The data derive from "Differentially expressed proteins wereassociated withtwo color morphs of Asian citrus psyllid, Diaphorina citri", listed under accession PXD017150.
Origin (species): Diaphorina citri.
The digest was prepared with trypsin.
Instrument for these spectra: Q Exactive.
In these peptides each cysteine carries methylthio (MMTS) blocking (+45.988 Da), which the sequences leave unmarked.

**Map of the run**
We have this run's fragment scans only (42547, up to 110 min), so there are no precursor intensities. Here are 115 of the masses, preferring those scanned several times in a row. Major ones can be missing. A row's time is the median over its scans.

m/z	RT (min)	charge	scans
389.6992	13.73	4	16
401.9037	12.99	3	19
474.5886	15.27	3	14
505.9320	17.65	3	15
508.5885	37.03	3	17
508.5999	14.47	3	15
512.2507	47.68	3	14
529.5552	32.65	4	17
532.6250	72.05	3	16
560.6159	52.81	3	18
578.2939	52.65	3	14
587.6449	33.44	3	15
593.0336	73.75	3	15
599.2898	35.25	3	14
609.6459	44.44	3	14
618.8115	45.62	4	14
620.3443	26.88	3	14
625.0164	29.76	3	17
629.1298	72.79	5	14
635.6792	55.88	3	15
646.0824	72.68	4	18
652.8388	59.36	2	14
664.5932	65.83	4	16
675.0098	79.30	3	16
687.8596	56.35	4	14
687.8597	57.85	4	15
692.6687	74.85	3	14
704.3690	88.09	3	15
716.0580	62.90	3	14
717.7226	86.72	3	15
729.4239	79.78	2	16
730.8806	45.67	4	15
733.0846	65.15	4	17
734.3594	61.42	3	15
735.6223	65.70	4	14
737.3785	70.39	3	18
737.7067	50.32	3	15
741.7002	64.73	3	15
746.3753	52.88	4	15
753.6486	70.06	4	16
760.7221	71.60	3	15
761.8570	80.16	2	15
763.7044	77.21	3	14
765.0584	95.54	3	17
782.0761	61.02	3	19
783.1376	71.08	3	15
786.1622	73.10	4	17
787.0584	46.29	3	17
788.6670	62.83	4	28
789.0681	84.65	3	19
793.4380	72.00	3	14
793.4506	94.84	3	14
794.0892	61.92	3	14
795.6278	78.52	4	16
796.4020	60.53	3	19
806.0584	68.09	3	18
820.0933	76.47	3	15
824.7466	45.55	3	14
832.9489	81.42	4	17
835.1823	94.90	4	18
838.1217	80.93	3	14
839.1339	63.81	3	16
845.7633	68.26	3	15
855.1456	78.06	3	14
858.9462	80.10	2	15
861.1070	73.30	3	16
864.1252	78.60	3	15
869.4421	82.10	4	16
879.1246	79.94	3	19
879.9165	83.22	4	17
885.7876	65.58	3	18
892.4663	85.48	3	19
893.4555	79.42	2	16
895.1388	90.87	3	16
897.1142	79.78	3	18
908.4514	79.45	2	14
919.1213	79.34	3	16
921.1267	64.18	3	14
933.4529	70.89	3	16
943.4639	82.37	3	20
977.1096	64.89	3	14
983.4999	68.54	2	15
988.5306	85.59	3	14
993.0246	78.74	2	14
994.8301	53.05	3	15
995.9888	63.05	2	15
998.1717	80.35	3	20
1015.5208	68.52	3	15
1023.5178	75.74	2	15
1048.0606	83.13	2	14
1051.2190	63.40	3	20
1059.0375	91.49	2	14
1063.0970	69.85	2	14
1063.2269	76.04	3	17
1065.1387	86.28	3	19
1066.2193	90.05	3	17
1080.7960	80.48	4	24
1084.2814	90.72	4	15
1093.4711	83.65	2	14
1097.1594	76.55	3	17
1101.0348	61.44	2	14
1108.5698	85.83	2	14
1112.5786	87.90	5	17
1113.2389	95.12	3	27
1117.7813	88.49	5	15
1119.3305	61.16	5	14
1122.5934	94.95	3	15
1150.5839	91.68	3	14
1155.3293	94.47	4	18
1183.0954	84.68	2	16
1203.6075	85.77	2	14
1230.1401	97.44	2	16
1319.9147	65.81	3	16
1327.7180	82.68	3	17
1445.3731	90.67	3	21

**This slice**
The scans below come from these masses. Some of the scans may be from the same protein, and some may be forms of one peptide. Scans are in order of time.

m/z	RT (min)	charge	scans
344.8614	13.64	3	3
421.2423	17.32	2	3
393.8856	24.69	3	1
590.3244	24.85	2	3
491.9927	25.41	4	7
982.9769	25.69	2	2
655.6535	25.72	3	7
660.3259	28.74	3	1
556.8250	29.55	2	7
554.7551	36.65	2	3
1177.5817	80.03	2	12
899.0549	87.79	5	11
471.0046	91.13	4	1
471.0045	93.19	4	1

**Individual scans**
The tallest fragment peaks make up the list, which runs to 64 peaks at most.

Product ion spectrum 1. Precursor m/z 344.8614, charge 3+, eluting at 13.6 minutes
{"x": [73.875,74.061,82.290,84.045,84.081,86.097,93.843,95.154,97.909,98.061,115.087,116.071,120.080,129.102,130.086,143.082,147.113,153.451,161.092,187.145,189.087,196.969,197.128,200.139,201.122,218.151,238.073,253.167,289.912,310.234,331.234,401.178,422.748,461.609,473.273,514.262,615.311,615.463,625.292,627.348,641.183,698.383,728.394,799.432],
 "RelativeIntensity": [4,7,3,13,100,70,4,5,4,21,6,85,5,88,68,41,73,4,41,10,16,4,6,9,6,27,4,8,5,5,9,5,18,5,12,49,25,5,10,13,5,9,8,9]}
First choice: STLREDIAK
Estimated probability: 90%
Source protein: Aconitate hydratase, mitochondrial (LOC103510188, A0A3Q0IZI1)
Ions assigned: 74.061 (y1^2); 84.045 (immonium E-H2O); 84.081 (immonium K-NH3); 86.097 (immonium L/I); 129.102 (y1-H2O); 130.086 (y1-NH3); 147.113 (y1); 161.092 (a2); 189.087 (b2); 200.139 (y2-H2O); 201.122 (y2-NH3); 218.151 (y2); 331.234 (y3); 401.178 (internal-RED); 422.748 (y7^2); 473.273 (y8^2); 514.262 (internal-LRED)

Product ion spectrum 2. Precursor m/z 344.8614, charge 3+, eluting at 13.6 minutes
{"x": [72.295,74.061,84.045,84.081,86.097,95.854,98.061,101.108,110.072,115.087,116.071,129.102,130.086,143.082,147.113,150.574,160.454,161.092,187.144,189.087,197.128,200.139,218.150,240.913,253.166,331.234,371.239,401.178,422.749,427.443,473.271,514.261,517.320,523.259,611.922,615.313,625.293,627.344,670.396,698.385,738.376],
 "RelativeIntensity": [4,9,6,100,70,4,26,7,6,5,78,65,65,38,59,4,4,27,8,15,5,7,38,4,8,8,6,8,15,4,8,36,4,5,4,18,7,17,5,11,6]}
The same precursor as scan 1 and at about the same time. Shared peaks include that scan's b2, y1, y1^2, y2, y3, y7^2 and y8^2.
First choice: STLREDIAK
Estimated probability: 90%
Source protein: Aconitate hydratase, mitochondrial (LOC103510188, A0A3Q0IZI1)
Ions assigned: 74.061 (y1^2); 84.045 (immonium E-H2O); 84.081 (immonium K-NH3); 86.097 (immonium L/I); 101.108 (immonium K); 129.102 (y1-H2O); 130.086 (y1-NH3); 147.113 (y1); 161.092 (a2); 189.087 (b2); 200.139 (y2-H2O); 218.150 (y2); 331.234 (y3); 371.239 (internal-TLR); 401.178 (internal-RED); 422.749 (y7^2); 473.271 (y8^2); 514.261 (internal-LRED)

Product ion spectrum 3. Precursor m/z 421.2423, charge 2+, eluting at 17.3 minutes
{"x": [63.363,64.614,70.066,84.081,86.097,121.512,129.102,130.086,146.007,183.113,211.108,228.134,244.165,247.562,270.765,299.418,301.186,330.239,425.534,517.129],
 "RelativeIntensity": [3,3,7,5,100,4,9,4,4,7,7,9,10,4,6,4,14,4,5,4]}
First choice: LNQLEPK
Estimated probability: 80%
Source protein: Uncharacterized protein LOC103523474 (LOC103523474, A0A3Q0JK76), if the peptide is right
Ions assigned: 70.066 (immonium P); 84.081 (immonium K-NH3); 86.097 (immonium L/I); 129.102 (y1-H2O); 130.086 (y1-NH3); 211.108 (b2-NH3); 228.134 (b2); 244.165 (y2)

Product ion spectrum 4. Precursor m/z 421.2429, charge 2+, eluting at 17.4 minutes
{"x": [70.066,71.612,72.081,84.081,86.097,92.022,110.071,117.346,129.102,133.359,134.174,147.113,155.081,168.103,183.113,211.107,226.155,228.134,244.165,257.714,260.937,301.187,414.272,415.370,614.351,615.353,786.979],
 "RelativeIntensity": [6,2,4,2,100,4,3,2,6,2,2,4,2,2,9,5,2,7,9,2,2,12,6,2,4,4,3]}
First choice: LNQLEPK
Estimated probability: 80%
Source protein: Uncharacterized protein LOC103523474 (LOC103523474, A0A3Q0JK76), if the peptide is right
Ions assigned: 70.066 (immonium P); 84.081 (immonium K-NH3); 86.097 (immonium L/I); 129.102 (y1-H2O); 147.113 (y1); 211.107 (b2-NH3); 226.155 (y2-H2O); 228.134 (b2); 244.165 (y2); 614.351 (y5)

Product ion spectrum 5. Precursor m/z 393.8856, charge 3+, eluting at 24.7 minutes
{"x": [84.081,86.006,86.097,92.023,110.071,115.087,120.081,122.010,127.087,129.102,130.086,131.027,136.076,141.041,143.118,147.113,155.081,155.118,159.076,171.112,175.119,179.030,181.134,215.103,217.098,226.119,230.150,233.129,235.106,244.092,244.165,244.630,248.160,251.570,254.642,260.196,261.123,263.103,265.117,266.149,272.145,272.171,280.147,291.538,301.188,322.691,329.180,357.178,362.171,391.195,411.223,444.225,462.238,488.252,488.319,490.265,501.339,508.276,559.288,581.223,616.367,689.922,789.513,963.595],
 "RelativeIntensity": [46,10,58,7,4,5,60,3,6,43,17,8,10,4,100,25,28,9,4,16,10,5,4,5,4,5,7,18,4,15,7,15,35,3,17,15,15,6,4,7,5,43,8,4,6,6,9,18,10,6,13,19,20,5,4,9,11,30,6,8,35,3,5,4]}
First choice: FDKAPLPYTK
Estimated probability: 99%
Source protein: Aconitate hydratase, mitochondrial (LOC103510188, A0A3Q0IZI1)
Ions assigned: 84.081 (immonium K-NH3); 86.097 (immonium L/I); 120.081 (immonium F); 129.102 (y1-H2O); 130.086 (y1-NH3); 136.076 (immonium Y); 147.113 (y1); 230.150 (y2-H2O); 235.106 (a2); 248.160 (y2); 254.642 (y4^2); 263.103 (b2); 280.147 (b5^2); 362.171 (internal-PYT); 391.195 (b3); 411.223 (y3); 444.225 (b4-H2O); 462.238 (b4); 490.265 (y4-H2O); 508.276 (y4); 559.288 (b5)

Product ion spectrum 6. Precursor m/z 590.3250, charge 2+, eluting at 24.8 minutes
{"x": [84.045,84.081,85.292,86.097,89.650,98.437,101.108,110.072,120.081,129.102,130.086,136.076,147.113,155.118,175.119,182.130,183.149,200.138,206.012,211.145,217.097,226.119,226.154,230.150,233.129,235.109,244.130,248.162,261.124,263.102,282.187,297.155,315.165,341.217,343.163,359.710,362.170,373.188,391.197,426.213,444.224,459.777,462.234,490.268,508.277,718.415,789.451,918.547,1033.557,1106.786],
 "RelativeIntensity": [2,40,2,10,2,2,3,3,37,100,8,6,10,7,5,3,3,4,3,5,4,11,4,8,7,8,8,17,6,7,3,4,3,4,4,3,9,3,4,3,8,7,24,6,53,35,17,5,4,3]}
The same neutral mass as scan 5, in a different charge state and at about the same time. The peaks in common include that scan's b2, b3, b4, y1, y2 and y4.
First choice: FDKAPLPYTK
Estimated probability: 99%
Source protein: Aconitate hydratase, mitochondrial (LOC103510188, A0A3Q0IZI1)
Ions assigned: 84.081 (immonium K-NH3); 86.097 (immonium L/I); 101.108 (immonium K); 120.081 (immonium F); 129.102 (y1-H2O); 130.086 (y1-NH3); 136.076 (immonium Y); 147.113 (y1); 183.149 (internal-PL-CO); 200.138 (internal-KA); 211.145 (internal-PL); 230.150 (y2-H2O); 233.129 (internal-PY-CO); 235.109 (a2); 244.130 (internal-DK); 248.162 (y2); 261.124 (internal-PY); 263.102 (b2); 315.165 (internal-DKA); 359.710 (y6^2); 362.170 (internal-PYT); 373.188 (b3-H2O); 391.197 (b3); 444.224 (b4-H2O); 462.234 (b4); 490.268 (y4-H2O); 508.277 (y4); 718.415 (y6); 789.451 (y7)

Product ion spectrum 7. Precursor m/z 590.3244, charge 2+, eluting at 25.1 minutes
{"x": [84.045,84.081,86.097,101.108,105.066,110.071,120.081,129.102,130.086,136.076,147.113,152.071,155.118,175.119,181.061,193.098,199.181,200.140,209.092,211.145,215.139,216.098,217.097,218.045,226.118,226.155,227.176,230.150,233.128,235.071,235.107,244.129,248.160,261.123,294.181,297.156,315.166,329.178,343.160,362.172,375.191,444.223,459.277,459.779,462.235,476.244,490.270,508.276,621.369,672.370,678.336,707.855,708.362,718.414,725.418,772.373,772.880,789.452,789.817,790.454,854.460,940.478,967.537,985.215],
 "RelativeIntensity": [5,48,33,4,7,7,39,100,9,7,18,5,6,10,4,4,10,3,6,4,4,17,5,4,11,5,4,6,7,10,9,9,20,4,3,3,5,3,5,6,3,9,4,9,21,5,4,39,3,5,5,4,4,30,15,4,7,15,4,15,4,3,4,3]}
Same neutral mass as scan 5, at another charge and at about the same time. Shared peaks include scan 5's b4, y1, y2 and y4.
First choice: FDKAPLPYTK
Estimated probability: 99%
Source protein: Aconitate hydratase, mitochondrial (LOC103510188, A0A3Q0IZI1)
Ions assigned: 84.081 (immonium K-NH3); 86.097 (immonium L/I); 101.108 (immonium K); 120.081 (immonium F); 129.102 (y1-H2O); 130.086 (y1-NH3); 136.076 (immonium Y); 147.113 (y1); 230.150 (y2-H2O); 235.107 (a2); 248.160 (y2); 315.166 (internal-DKA); 362.172 (internal-PYT); 444.223 (b4-H2O); 459.277 (y8^2); 462.235 (b4); 490.270 (y4-H2O); 508.276 (y4); 672.370 (b6); 718.414 (y6); 789.452 (y7); 790.454 (y7 iso1)

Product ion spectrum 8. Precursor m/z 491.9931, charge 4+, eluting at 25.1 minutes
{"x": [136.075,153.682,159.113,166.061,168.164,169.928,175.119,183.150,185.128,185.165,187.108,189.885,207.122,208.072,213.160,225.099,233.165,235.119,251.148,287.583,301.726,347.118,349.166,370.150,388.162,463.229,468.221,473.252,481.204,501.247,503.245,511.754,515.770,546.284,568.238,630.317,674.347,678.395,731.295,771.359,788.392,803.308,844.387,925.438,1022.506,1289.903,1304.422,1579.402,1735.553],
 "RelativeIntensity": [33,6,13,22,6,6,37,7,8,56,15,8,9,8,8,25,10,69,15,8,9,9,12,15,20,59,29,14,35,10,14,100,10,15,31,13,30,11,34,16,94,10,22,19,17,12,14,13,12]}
First choice: VLYSHIDDPHNQEIER
Estimated probability: 90%
Source protein: Aconitate hydratase, mitochondrial (LOC103510188, A0A3Q0IZI1)
Ions assigned: 136.075 (immonium Y); 175.119 (y1); 185.165 (a2); 207.122 (internal-PH-CO); 213.160 (b2); 225.099 (internal-SH); 235.119 (internal-PH); 370.150 (internal-YSH-H2O); 388.162 (internal-YSH); 463.229 (y7^2); 481.204 (internal-HIDD); 501.247 (internal-LYSH); 503.245 (y8-NH3^2); 511.754 (y8^2); 546.284 (y4); 674.347 (y5); 771.359 (y6-NH3); 788.392 (y6); 925.438 (y7); 1022.506 (y8)

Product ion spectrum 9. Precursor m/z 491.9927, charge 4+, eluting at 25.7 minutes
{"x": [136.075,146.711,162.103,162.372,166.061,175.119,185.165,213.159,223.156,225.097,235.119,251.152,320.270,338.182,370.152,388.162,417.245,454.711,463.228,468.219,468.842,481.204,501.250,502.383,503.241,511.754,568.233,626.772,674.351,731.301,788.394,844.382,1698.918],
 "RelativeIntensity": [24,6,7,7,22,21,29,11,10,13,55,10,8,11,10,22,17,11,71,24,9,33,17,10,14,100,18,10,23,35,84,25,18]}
Same precursor as scan 8. Recurring here: scan 8's b2, y1, y5, y6, y7^2 and y8^2.
First choice: VLYSHIDDPHNQEIER
Estimated probability: 99%
Source protein: Aconitate hydratase, mitochondrial (LOC103510188, A0A3Q0IZI1)
Ions assigned: 136.075 (immonium Y); 175.119 (y1); 185.165 (a2); 213.159 (b2); 223.156 (internal-HI-CO); 225.097 (internal-SH); 235.119 (internal-PH); 251.152 (internal-HI); 338.182 (internal-SHI); 370.152 (internal-YSH-H2O); 388.162 (internal-YSH); 417.245 (y3); 454.711 (y7-NH3^2); 463.228 (y7^2); 481.204 (internal-HIDD); 503.241 (y8-NH3^2); 511.754 (y8^2); 626.772 (y10^2); 674.351 (y5); 788.394 (y6)

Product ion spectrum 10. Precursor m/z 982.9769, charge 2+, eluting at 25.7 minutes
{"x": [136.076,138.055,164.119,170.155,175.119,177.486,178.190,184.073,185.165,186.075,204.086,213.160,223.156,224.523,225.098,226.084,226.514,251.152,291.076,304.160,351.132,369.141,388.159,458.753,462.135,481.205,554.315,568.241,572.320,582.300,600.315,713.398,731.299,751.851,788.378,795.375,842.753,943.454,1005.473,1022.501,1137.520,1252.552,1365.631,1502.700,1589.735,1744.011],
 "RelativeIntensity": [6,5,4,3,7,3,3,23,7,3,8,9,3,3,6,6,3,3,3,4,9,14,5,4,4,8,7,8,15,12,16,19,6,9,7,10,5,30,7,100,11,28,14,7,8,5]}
The same neutral mass as scan 9, at another charge and at about the same time. Recurring here: scan 9's b2, y1 and y6.
First choice: VLYSHIDDPHNQEIER
Estimated probability: 99%
Source protein: Aconitate hydratase, mitochondrial (LOC103510188, A0A3Q0IZI1)
Ions assigned: 136.076 (immonium Y); 175.119 (y1); 185.165 (a2); 213.160 (b2); 223.156 (internal-HI-CO); 225.098 (internal-SH); 251.152 (internal-HI); 304.160 (y2); 388.159 (internal-YSH); 481.205 (internal-HIDD); 572.320 (a5); 582.300 (b5-H2O); 600.315 (b5); 713.398 (b6); 751.851 (y12^2); 788.378 (y6); 795.375 (y13^2); 943.454 (b8); 1005.473 (y8-NH3); 1022.501 (y8); 1137.520 (y9); 1252.552 (y10); 1365.631 (y11); 1502.700 (y12); 1589.735 (y13)

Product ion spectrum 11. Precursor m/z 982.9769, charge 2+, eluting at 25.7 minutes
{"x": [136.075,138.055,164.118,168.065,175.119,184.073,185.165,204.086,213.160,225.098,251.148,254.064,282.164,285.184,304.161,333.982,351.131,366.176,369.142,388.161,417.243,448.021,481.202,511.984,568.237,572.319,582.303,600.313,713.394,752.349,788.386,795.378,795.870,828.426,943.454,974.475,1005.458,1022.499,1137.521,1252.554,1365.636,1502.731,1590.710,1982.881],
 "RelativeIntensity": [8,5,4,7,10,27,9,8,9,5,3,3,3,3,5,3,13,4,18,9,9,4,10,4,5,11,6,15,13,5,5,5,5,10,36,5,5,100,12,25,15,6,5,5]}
Same precursor as scan 10 and at about the same time. Shared peaks include scan 10's y1, y2, y6, y8, y9, y10, y11 and y13^2.
First choice: VLYSHIDDPHNQEIER
Estimated probability: 99%
Source protein: Aconitate hydratase, mitochondrial (LOC103510188, A0A3Q0IZI1)
Ions assigned: 136.075 (immonium Y); 175.119 (y1); 185.165 (a2); 213.160 (b2); 225.098 (internal-SH); 251.148 (internal-HI); 304.161 (y2); 366.176 (internal-HID); 388.161 (internal-YSH); 417.243 (y3); 481.202 (internal-HIDD); 572.319 (a5); 582.303 (b5-H2O); 600.313 (b5); 713.394 (b6); 788.386 (y6); 795.378 (y13^2); 828.426 (b7); 943.454 (b8); 974.475 (precursor-NH3^2); 1005.458 (y8-NH3); 1022.499 (y8); 1137.521 (y9); 1252.554 (y10); 1365.636 (y11)

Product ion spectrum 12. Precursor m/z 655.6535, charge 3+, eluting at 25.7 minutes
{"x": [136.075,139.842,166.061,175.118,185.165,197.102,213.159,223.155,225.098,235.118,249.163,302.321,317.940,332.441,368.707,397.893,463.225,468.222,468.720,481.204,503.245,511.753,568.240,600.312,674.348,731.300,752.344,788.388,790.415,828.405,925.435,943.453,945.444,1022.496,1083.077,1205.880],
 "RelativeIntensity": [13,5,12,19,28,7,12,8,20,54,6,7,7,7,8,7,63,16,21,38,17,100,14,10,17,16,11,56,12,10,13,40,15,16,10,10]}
Same neutral mass as scan 10, in a different charge state and at about the same time. Recurring here: scan 10's b2, b5, b8, y1, y6 and y8.
First choice: VLYSHIDDPHNQEIER
Estimated probability: 90%
Source protein: Aconitate hydratase, mitochondrial (LOC103510188, A0A3Q0IZI1)
Ions assigned: 136.075 (immonium Y); 175.118 (y1); 185.165 (a2); 197.102 (internal-SH-CO); 213.159 (b2); 225.098 (internal-SH); 235.118 (internal-PH); 463.225 (y7^2); 481.204 (internal-HIDD); 503.245 (y8-NH3^2); 511.753 (y8^2); 600.312 (b5); 674.348 (y5); 788.388 (y6); 925.435 (y7); 943.453 (b8); 1022.496 (y8)

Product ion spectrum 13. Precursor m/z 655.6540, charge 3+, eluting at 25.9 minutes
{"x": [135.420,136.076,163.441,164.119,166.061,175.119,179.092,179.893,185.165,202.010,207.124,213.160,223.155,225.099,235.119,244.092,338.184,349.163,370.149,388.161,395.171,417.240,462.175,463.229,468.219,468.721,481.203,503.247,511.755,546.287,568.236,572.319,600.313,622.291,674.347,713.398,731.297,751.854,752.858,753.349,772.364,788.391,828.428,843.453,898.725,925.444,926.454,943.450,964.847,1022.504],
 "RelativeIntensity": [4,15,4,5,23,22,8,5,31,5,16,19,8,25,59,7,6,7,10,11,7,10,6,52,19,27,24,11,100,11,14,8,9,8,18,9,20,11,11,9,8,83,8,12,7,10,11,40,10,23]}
The same neutral mass as scan 10, in a different charge state and at about the same time. Recurring here: scan 10's b2, b5, b6, b8, y1, y6, y8 and y12^2.
First choice: VLYSHIDDPHNQEIER
Estimated probability: 99%
Source protein: Aconitate hydratase, mitochondrial (LOC103510188, A0A3Q0IZI1)
Ions assigned: 136.076 (immonium Y); 175.119 (y1); 185.165 (a2); 207.124 (internal-PH-CO); 213.160 (b2); 225.099 (internal-SH); 235.119 (internal-PH); 338.184 (internal-SHI); 349.163 (internal-PHN); 370.149 (internal-YSH-H2O); 388.161 (internal-YSH); 417.240 (y3); 463.229 (y7^2); 481.203 (internal-HIDD); 503.247 (y8-NH3^2); 511.755 (y8^2); 546.287 (y4); 572.319 (a5); 600.313 (b5); 674.347 (y5); 713.398 (b6); 751.854 (y12^2); 788.391 (y6); 828.428 (b7); 925.444 (y7); 926.454 (y7 iso1); 943.450 (b8); 1022.504 (y8)

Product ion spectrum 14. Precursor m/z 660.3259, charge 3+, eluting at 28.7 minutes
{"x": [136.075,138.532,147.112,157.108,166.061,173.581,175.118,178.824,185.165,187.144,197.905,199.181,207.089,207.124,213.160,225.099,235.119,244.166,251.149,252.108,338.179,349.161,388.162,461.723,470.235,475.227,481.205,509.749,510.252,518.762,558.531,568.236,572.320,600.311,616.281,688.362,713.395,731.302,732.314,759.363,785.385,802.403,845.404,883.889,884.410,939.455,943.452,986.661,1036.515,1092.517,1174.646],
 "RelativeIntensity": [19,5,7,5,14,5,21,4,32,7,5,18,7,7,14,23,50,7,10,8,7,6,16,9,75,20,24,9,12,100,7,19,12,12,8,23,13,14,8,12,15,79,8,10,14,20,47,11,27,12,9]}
First choice: VLYSHIDDPHNQE[Methyl]IER
Estimated probability: 45%
Close rivals: VLYSHIDDPHNQEIE[Methyl]R (confidence 45%)
The fragments leave the site open.
Source protein: Aconitate hydratase, mitochondrial (LOC103510188, A0A3Q0IZI1)
Ions assigned, assuming the first: 136.075 (immonium Y); 157.108 (y1-H2O); 175.118 (y1); 185.165 (a2); 207.089 (internal-SH-H2O); 207.124 (internal-PH-CO); 213.160 (b2); 225.099 (internal-SH); 235.119 (internal-PH); 251.149 (internal-HI); 252.108 (internal-HN); 338.179 (internal-SHI); 349.161 (internal-PHN); 388.162 (internal-YSH); 461.723 (y7-NH3^2); 470.235 (y7^2); 481.205 (internal-HIDD); 510.252 (y8-NH3^2); 518.762 (y8^2); 572.320 (a5); 600.311 (b5); 688.362 (y5); 713.395 (b6); 785.385 (y6-NH3); 802.403 (y6); 939.455 (y7); 943.452 (b8); 1036.515 (y8)

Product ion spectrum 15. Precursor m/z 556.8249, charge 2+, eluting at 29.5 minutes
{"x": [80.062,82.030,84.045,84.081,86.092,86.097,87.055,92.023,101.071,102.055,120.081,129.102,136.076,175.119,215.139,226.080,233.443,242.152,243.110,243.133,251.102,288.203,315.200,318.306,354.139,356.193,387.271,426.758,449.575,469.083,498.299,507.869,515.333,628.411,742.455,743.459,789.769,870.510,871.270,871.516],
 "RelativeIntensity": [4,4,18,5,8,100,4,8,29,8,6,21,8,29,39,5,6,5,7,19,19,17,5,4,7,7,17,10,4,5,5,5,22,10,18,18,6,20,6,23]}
First choice: LEQNLQVIR
Estimated probability: 99%
Source protein: Aconitate hydratase, mitochondrial (LOC103510188, A0A3Q0IZI1)
Ions assigned: 84.045 (immonium E-H2O); 86.097 (immonium L/I); 87.055 (immonium N); 101.071 (immonium Q); 102.055 (immonium E); 175.119 (y1); 215.139 (a2); 242.152 (internal-LQ); 243.110 (internal-QN); 243.133 (b2); 288.203 (y2); 356.193 (internal-QNL); 387.271 (y3); 498.299 (y4-NH3); 515.333 (y4); 628.411 (y5); 742.455 (y6); 870.510 (y7)

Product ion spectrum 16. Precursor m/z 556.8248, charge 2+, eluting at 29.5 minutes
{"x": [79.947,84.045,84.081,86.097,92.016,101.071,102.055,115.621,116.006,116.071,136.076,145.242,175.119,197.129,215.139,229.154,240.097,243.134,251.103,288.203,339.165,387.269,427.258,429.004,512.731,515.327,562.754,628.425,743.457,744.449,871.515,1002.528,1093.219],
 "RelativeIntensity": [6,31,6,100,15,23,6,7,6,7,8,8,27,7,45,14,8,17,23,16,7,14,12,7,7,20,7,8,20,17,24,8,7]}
Same precursor as scan 15 and at about the same time. The peaks in common include that scan's b2, y1, y2, y3, y4 and y5.
First choice: LEQNLQVIR
Estimated probability: 99%
Source protein: Aconitate hydratase, mitochondrial (LOC103510188, A0A3Q0IZI1)
Ions assigned: 84.045 (immonium E-H2O); 86.097 (immonium L/I); 101.071 (immonium Q); 102.055 (immonium E); 175.119 (y1); 215.139 (a2); 243.134 (b2); 288.203 (y2); 387.269 (y3); 515.327 (y4); 628.425 (y5)

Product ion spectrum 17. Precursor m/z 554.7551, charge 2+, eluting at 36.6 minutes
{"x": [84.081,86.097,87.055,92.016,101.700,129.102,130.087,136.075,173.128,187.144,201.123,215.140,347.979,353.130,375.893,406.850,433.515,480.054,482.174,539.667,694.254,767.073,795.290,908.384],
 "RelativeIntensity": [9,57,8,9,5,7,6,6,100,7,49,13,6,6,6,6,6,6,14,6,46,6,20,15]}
First choice: SLLTPDEGCK
Estimated probability: 99%
Source protein: Aconitate hydratase, mitochondrial (LOC103510188, A0A3Q0IZI1)
Ions assigned: 84.081 (immonium K-NH3); 86.097 (immonium L/I); 129.102 (y1-H2O); 130.087 (y1-NH3); 173.128 (a2); 187.144 (internal-LT-CO); 201.123 (b2); 215.140 (internal-LT); 353.130 (y3); 482.174 (y4); 694.254 (y6); 908.384 (y8)

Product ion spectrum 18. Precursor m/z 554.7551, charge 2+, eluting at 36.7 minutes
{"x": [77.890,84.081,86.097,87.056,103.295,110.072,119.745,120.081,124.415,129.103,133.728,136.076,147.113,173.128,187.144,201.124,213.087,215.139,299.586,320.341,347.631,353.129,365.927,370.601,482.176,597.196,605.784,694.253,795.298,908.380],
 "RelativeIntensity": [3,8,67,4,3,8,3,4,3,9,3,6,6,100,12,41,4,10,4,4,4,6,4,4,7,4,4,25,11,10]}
Same precursor as scan 17 and at about the same time. Recurring here: scan 17's b2, y3, y4, y6 and y8.
First choice: SLLTPDEGCK
Estimated probability: 99%
Source protein: Aconitate hydratase, mitochondrial (LOC103510188, A0A3Q0IZI1)
Ions assigned: 84.081 (immonium K-NH3); 86.097 (immonium L/I); 129.103 (y1-H2O); 147.113 (y1); 173.128 (a2); 187.144 (internal-LT-CO); 201.124 (b2); 213.087 (internal-PD); 215.139 (internal-LT); 347.631 (y6^2); 353.129 (y3); 482.176 (y4); 597.196 (y5); 694.253 (y6); 795.298 (y7); 908.380 (y8)

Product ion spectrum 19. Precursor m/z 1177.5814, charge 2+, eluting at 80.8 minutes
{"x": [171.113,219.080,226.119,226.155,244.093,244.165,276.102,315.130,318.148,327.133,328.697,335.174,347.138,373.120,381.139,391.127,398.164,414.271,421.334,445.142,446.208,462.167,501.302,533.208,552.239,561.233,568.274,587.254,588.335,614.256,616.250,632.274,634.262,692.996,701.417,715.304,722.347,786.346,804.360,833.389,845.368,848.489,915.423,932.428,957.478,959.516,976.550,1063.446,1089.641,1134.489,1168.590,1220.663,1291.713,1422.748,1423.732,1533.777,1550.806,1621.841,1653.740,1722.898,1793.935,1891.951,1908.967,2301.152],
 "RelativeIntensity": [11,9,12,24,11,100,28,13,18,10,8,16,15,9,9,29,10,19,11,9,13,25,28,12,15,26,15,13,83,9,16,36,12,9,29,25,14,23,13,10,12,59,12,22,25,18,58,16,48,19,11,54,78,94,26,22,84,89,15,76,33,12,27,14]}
First choice: VAM[Oxidation]QDATAQMAMLQFISSGLPK
Estimated probability: 99%
Source protein: Aconitate hydratase, mitochondrial (LOC103510188, A0A3Q0IZI1)
Ions assigned: 171.113 (b2); 219.080 (internal-AM[Oxidation]); 226.155 (y2-H2O); 244.093 (internal-QD); 244.165 (y2); 276.102 (internal-M[Oxidation]Q); 315.130 (internal-QDA); 318.148 (b3); 347.138 (internal-AM[Oxidation]Q); 391.127 (internal-M[Oxidation]QD); 414.271 (y4); 446.208 (b4); 462.167 (internal-AM[Oxidation]QD); 501.302 (y5); 561.233 (b5); 568.274 (b6-CH4SO); 588.335 (y6); 614.256 (b6-H2O); 632.274 (b6); 701.417 (y7); 715.304 (b7-H2O); 786.346 (b8-H2O); 804.360 (b8); 848.489 (y8); 932.428 (b9); 959.516 (y9-NH3); 976.550 (y9); 1063.446 (b10); 1089.641 (y10); 1134.489 (b11); 1168.590 (precursor-H2O^2); 1220.663 (y11); 1291.713 (y12); 1422.748 (y13); 1533.777 (y14-NH3); 1550.806 (y14); 1621.841 (y15); 1653.740 (b15); 1722.898 (y16); 1793.935 (y17); 1891.951 (y18-NH3); 1908.967 (y18)

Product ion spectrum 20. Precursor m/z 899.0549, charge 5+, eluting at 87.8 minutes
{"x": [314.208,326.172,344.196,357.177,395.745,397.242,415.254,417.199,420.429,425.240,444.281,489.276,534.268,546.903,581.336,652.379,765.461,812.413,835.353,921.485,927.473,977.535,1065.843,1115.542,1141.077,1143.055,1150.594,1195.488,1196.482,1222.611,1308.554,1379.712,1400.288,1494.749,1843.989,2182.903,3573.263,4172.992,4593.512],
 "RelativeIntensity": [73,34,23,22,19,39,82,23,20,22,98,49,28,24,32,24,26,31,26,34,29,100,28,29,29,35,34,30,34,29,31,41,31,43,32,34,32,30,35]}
First choice: SLLTPDEGCKYDQLIELDLNTLEPHIN[Deamidated]GPFTPDLAHPISK
Estimated probability: 85%
Close rivals: SLLTPDEGCKYDQLIELDLNTLEPHINGPFTPDLAHPISK at M+1 (confidence 5%)
A deamidated peptide is hard to tell from a heavier isotope of the unmodified one.
Source protein: Aconitate hydratase, mitochondrial (LOC103510188, A0A3Q0IZI1)
Ions assigned, assuming the first: 314.208 (b3); 326.172 (internal-PDL); 357.177 (internal-DQL); 397.242 (b4-H2O); 415.254 (b4); 444.281 (y4); 489.276 (y9^2); 534.268 (internal-PDLAH); 581.336 (y5); 652.379 (y6); 765.461 (y7); 921.485 (y17^2); 977.535 (y9); 1141.077 (y21-H2O^2); 1379.712 (y13); 1494.749 (y14)

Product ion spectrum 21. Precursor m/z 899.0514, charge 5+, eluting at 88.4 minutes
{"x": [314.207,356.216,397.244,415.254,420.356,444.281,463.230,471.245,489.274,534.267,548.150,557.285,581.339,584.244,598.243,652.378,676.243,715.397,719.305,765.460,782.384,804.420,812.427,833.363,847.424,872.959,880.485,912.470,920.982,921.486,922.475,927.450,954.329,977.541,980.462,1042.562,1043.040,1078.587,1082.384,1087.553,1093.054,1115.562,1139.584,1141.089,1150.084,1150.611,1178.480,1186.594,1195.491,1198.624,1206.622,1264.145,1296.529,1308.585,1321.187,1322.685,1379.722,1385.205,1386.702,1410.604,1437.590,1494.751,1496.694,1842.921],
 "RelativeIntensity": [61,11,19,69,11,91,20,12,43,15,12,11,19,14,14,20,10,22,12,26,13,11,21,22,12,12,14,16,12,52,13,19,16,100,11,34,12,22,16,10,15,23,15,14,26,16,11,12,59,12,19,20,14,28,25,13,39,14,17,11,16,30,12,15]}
The same precursor as scan 20. The peaks in common include that scan's y5, y6, y7, y9, y9^2, y13, y14 and y17^2.
First choice: SLLTPDEGCKYDQLIELDLNTLEPHIN[Deamidated]GPFTPDLAHPISK
Estimated probability: 98%
Source protein: Aconitate hydratase, mitochondrial (LOC103510188, A0A3Q0IZI1)
Ions assigned: 314.207 (b3); 356.216 (internal-LIE); 397.244 (b4-H2O); 415.254 (b4); 444.281 (y4); 463.230 (internal-PHIN[Deamidated]); 471.245 (internal-IELD); 489.274 (y9^2); 534.267 (internal-PDLAH); 548.150 (internal-PDEGC); 581.339 (y5); 652.378 (y6); 676.243 (internal-PDEGCK); 765.460 (y7); 804.420 (y15^2); 872.959 (y16^2); 880.485 (y8); 912.470 (y17-H2O^2); 921.486 (y17^2); 977.541 (y9); 1078.587 (y10); 1093.054 (y20^2); 1141.089 (y21-H2O^2); 1150.084 (y21^2); 1206.622 (y22^2); 1264.145 (y23^2); 1379.722 (y13); 1385.205 (y25^2); 1494.751 (y14)

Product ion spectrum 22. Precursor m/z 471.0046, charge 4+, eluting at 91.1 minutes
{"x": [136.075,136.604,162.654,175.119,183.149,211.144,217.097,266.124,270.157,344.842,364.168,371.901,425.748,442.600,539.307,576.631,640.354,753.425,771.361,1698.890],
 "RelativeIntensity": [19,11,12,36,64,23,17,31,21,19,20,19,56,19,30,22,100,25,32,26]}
First choice: GAHFPFNFLPITHLNR
Estimated probability: 90%
Source protein: alpha-glucosidase (LOC108252122, A0A3Q0INC0)
Ions assigned: 175.119 (y1); 183.149 (internal-LP-CO); 211.144 (internal-LP); 266.124 (b3); 270.157 (y4^2); 425.748 (y7^2); 539.307 (y4); 640.354 (y5); 753.425 (y6); 771.361 (b7)

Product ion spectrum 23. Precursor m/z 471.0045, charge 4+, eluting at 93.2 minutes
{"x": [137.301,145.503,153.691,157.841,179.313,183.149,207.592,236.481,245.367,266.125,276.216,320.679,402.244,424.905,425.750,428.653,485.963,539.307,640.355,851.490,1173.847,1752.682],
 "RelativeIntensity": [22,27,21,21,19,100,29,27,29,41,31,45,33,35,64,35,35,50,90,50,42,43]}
Same precursor as scan 22, but 2 min later. Recurring here: scan 22's b3, y4, y5 and y7^2.
First choice: GAHFPFNFLPITHLNR
Estimated probability: 90%
Source protein: alpha-glucosidase (LOC108252122, A0A3Q0INC0)
Ions assigned: 266.125 (b3); 320.679 (y5^2); 402.244 (y3); 425.750 (y7^2); 539.307 (y4); 640.355 (y5)

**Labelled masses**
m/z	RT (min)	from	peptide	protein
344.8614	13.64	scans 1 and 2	STLREDIAK	Aconitate hydratase, mitochondrial (A0A3Q0IZI1)
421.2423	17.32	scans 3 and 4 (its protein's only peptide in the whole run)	LNQLEPK (uncertain)	Uncharacterized protein LOC103523474 (A0A3Q0JK76), if the peptide is right (rests on one peptide)
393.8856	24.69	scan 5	FDKAPLPYTK	Aconitate hydratase, mitochondrial (A0A3Q0IZI1)
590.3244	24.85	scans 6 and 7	FDKAPLPYTK	Aconitate hydratase, mitochondrial (A0A3Q0IZI1)
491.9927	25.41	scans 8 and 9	VLYSHIDDPHNQEIER	Aconitate hydratase, mitochondrial (A0A3Q0IZI1)
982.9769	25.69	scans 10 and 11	VLYSHIDDPHNQEIER	Aconitate hydratase, mitochondrial (A0A3Q0IZI1)
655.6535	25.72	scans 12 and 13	VLYSHIDDPHNQEIER	Aconitate hydratase, mitochondrial (A0A3Q0IZI1)
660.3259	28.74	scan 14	VLYSHIDDPHNQE[Methyl]IER (site uncertain)	Aconitate hydratase, mitochondrial (A0A3Q0IZI1)
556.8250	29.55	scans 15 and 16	LEQNLQVIR	Aconitate hydratase, mitochondrial (A0A3Q0IZI1)
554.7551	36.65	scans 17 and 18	SLLTPDEGCK	Aconitate hydratase, mitochondrial (A0A3Q0IZI1)
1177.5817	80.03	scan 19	VAM[Oxidation]QDATAQMAMLQFISSGLPK	Aconitate hydratase, mitochondrial (A0A3Q0IZI1)
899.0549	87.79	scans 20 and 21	SLLTPDEGCKYDQLIELDLNTLEPHIN[Deamidated]GPFTPDLAHPISK	Aconitate hydratase, mitochondrial (A0A3Q0IZI1)
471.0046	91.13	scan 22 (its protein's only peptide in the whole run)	GAHFPFNFLPITHLNR	alpha-glucosidase (A0A3Q0INC0) (rests on one peptide)
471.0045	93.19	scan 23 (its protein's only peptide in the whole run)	GAHFPFNFLPITHLNR	alpha-glucosidase (A0A3Q0INC0) (rests on one peptide)

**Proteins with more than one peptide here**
- Scans 1, 2, 5, 6, 7, 8, 9, 10, 11, 12, 13, 14, 15, 16, 17, 18, 19, 20 and 21: 7 peptides of Aconitate hydratase, mitochondrial (LOC103510188, A0A3Q0IZI1). These scans cover residues 43-61, 74-89, 101-122, 314-322 and 330-369 of its 788 residues.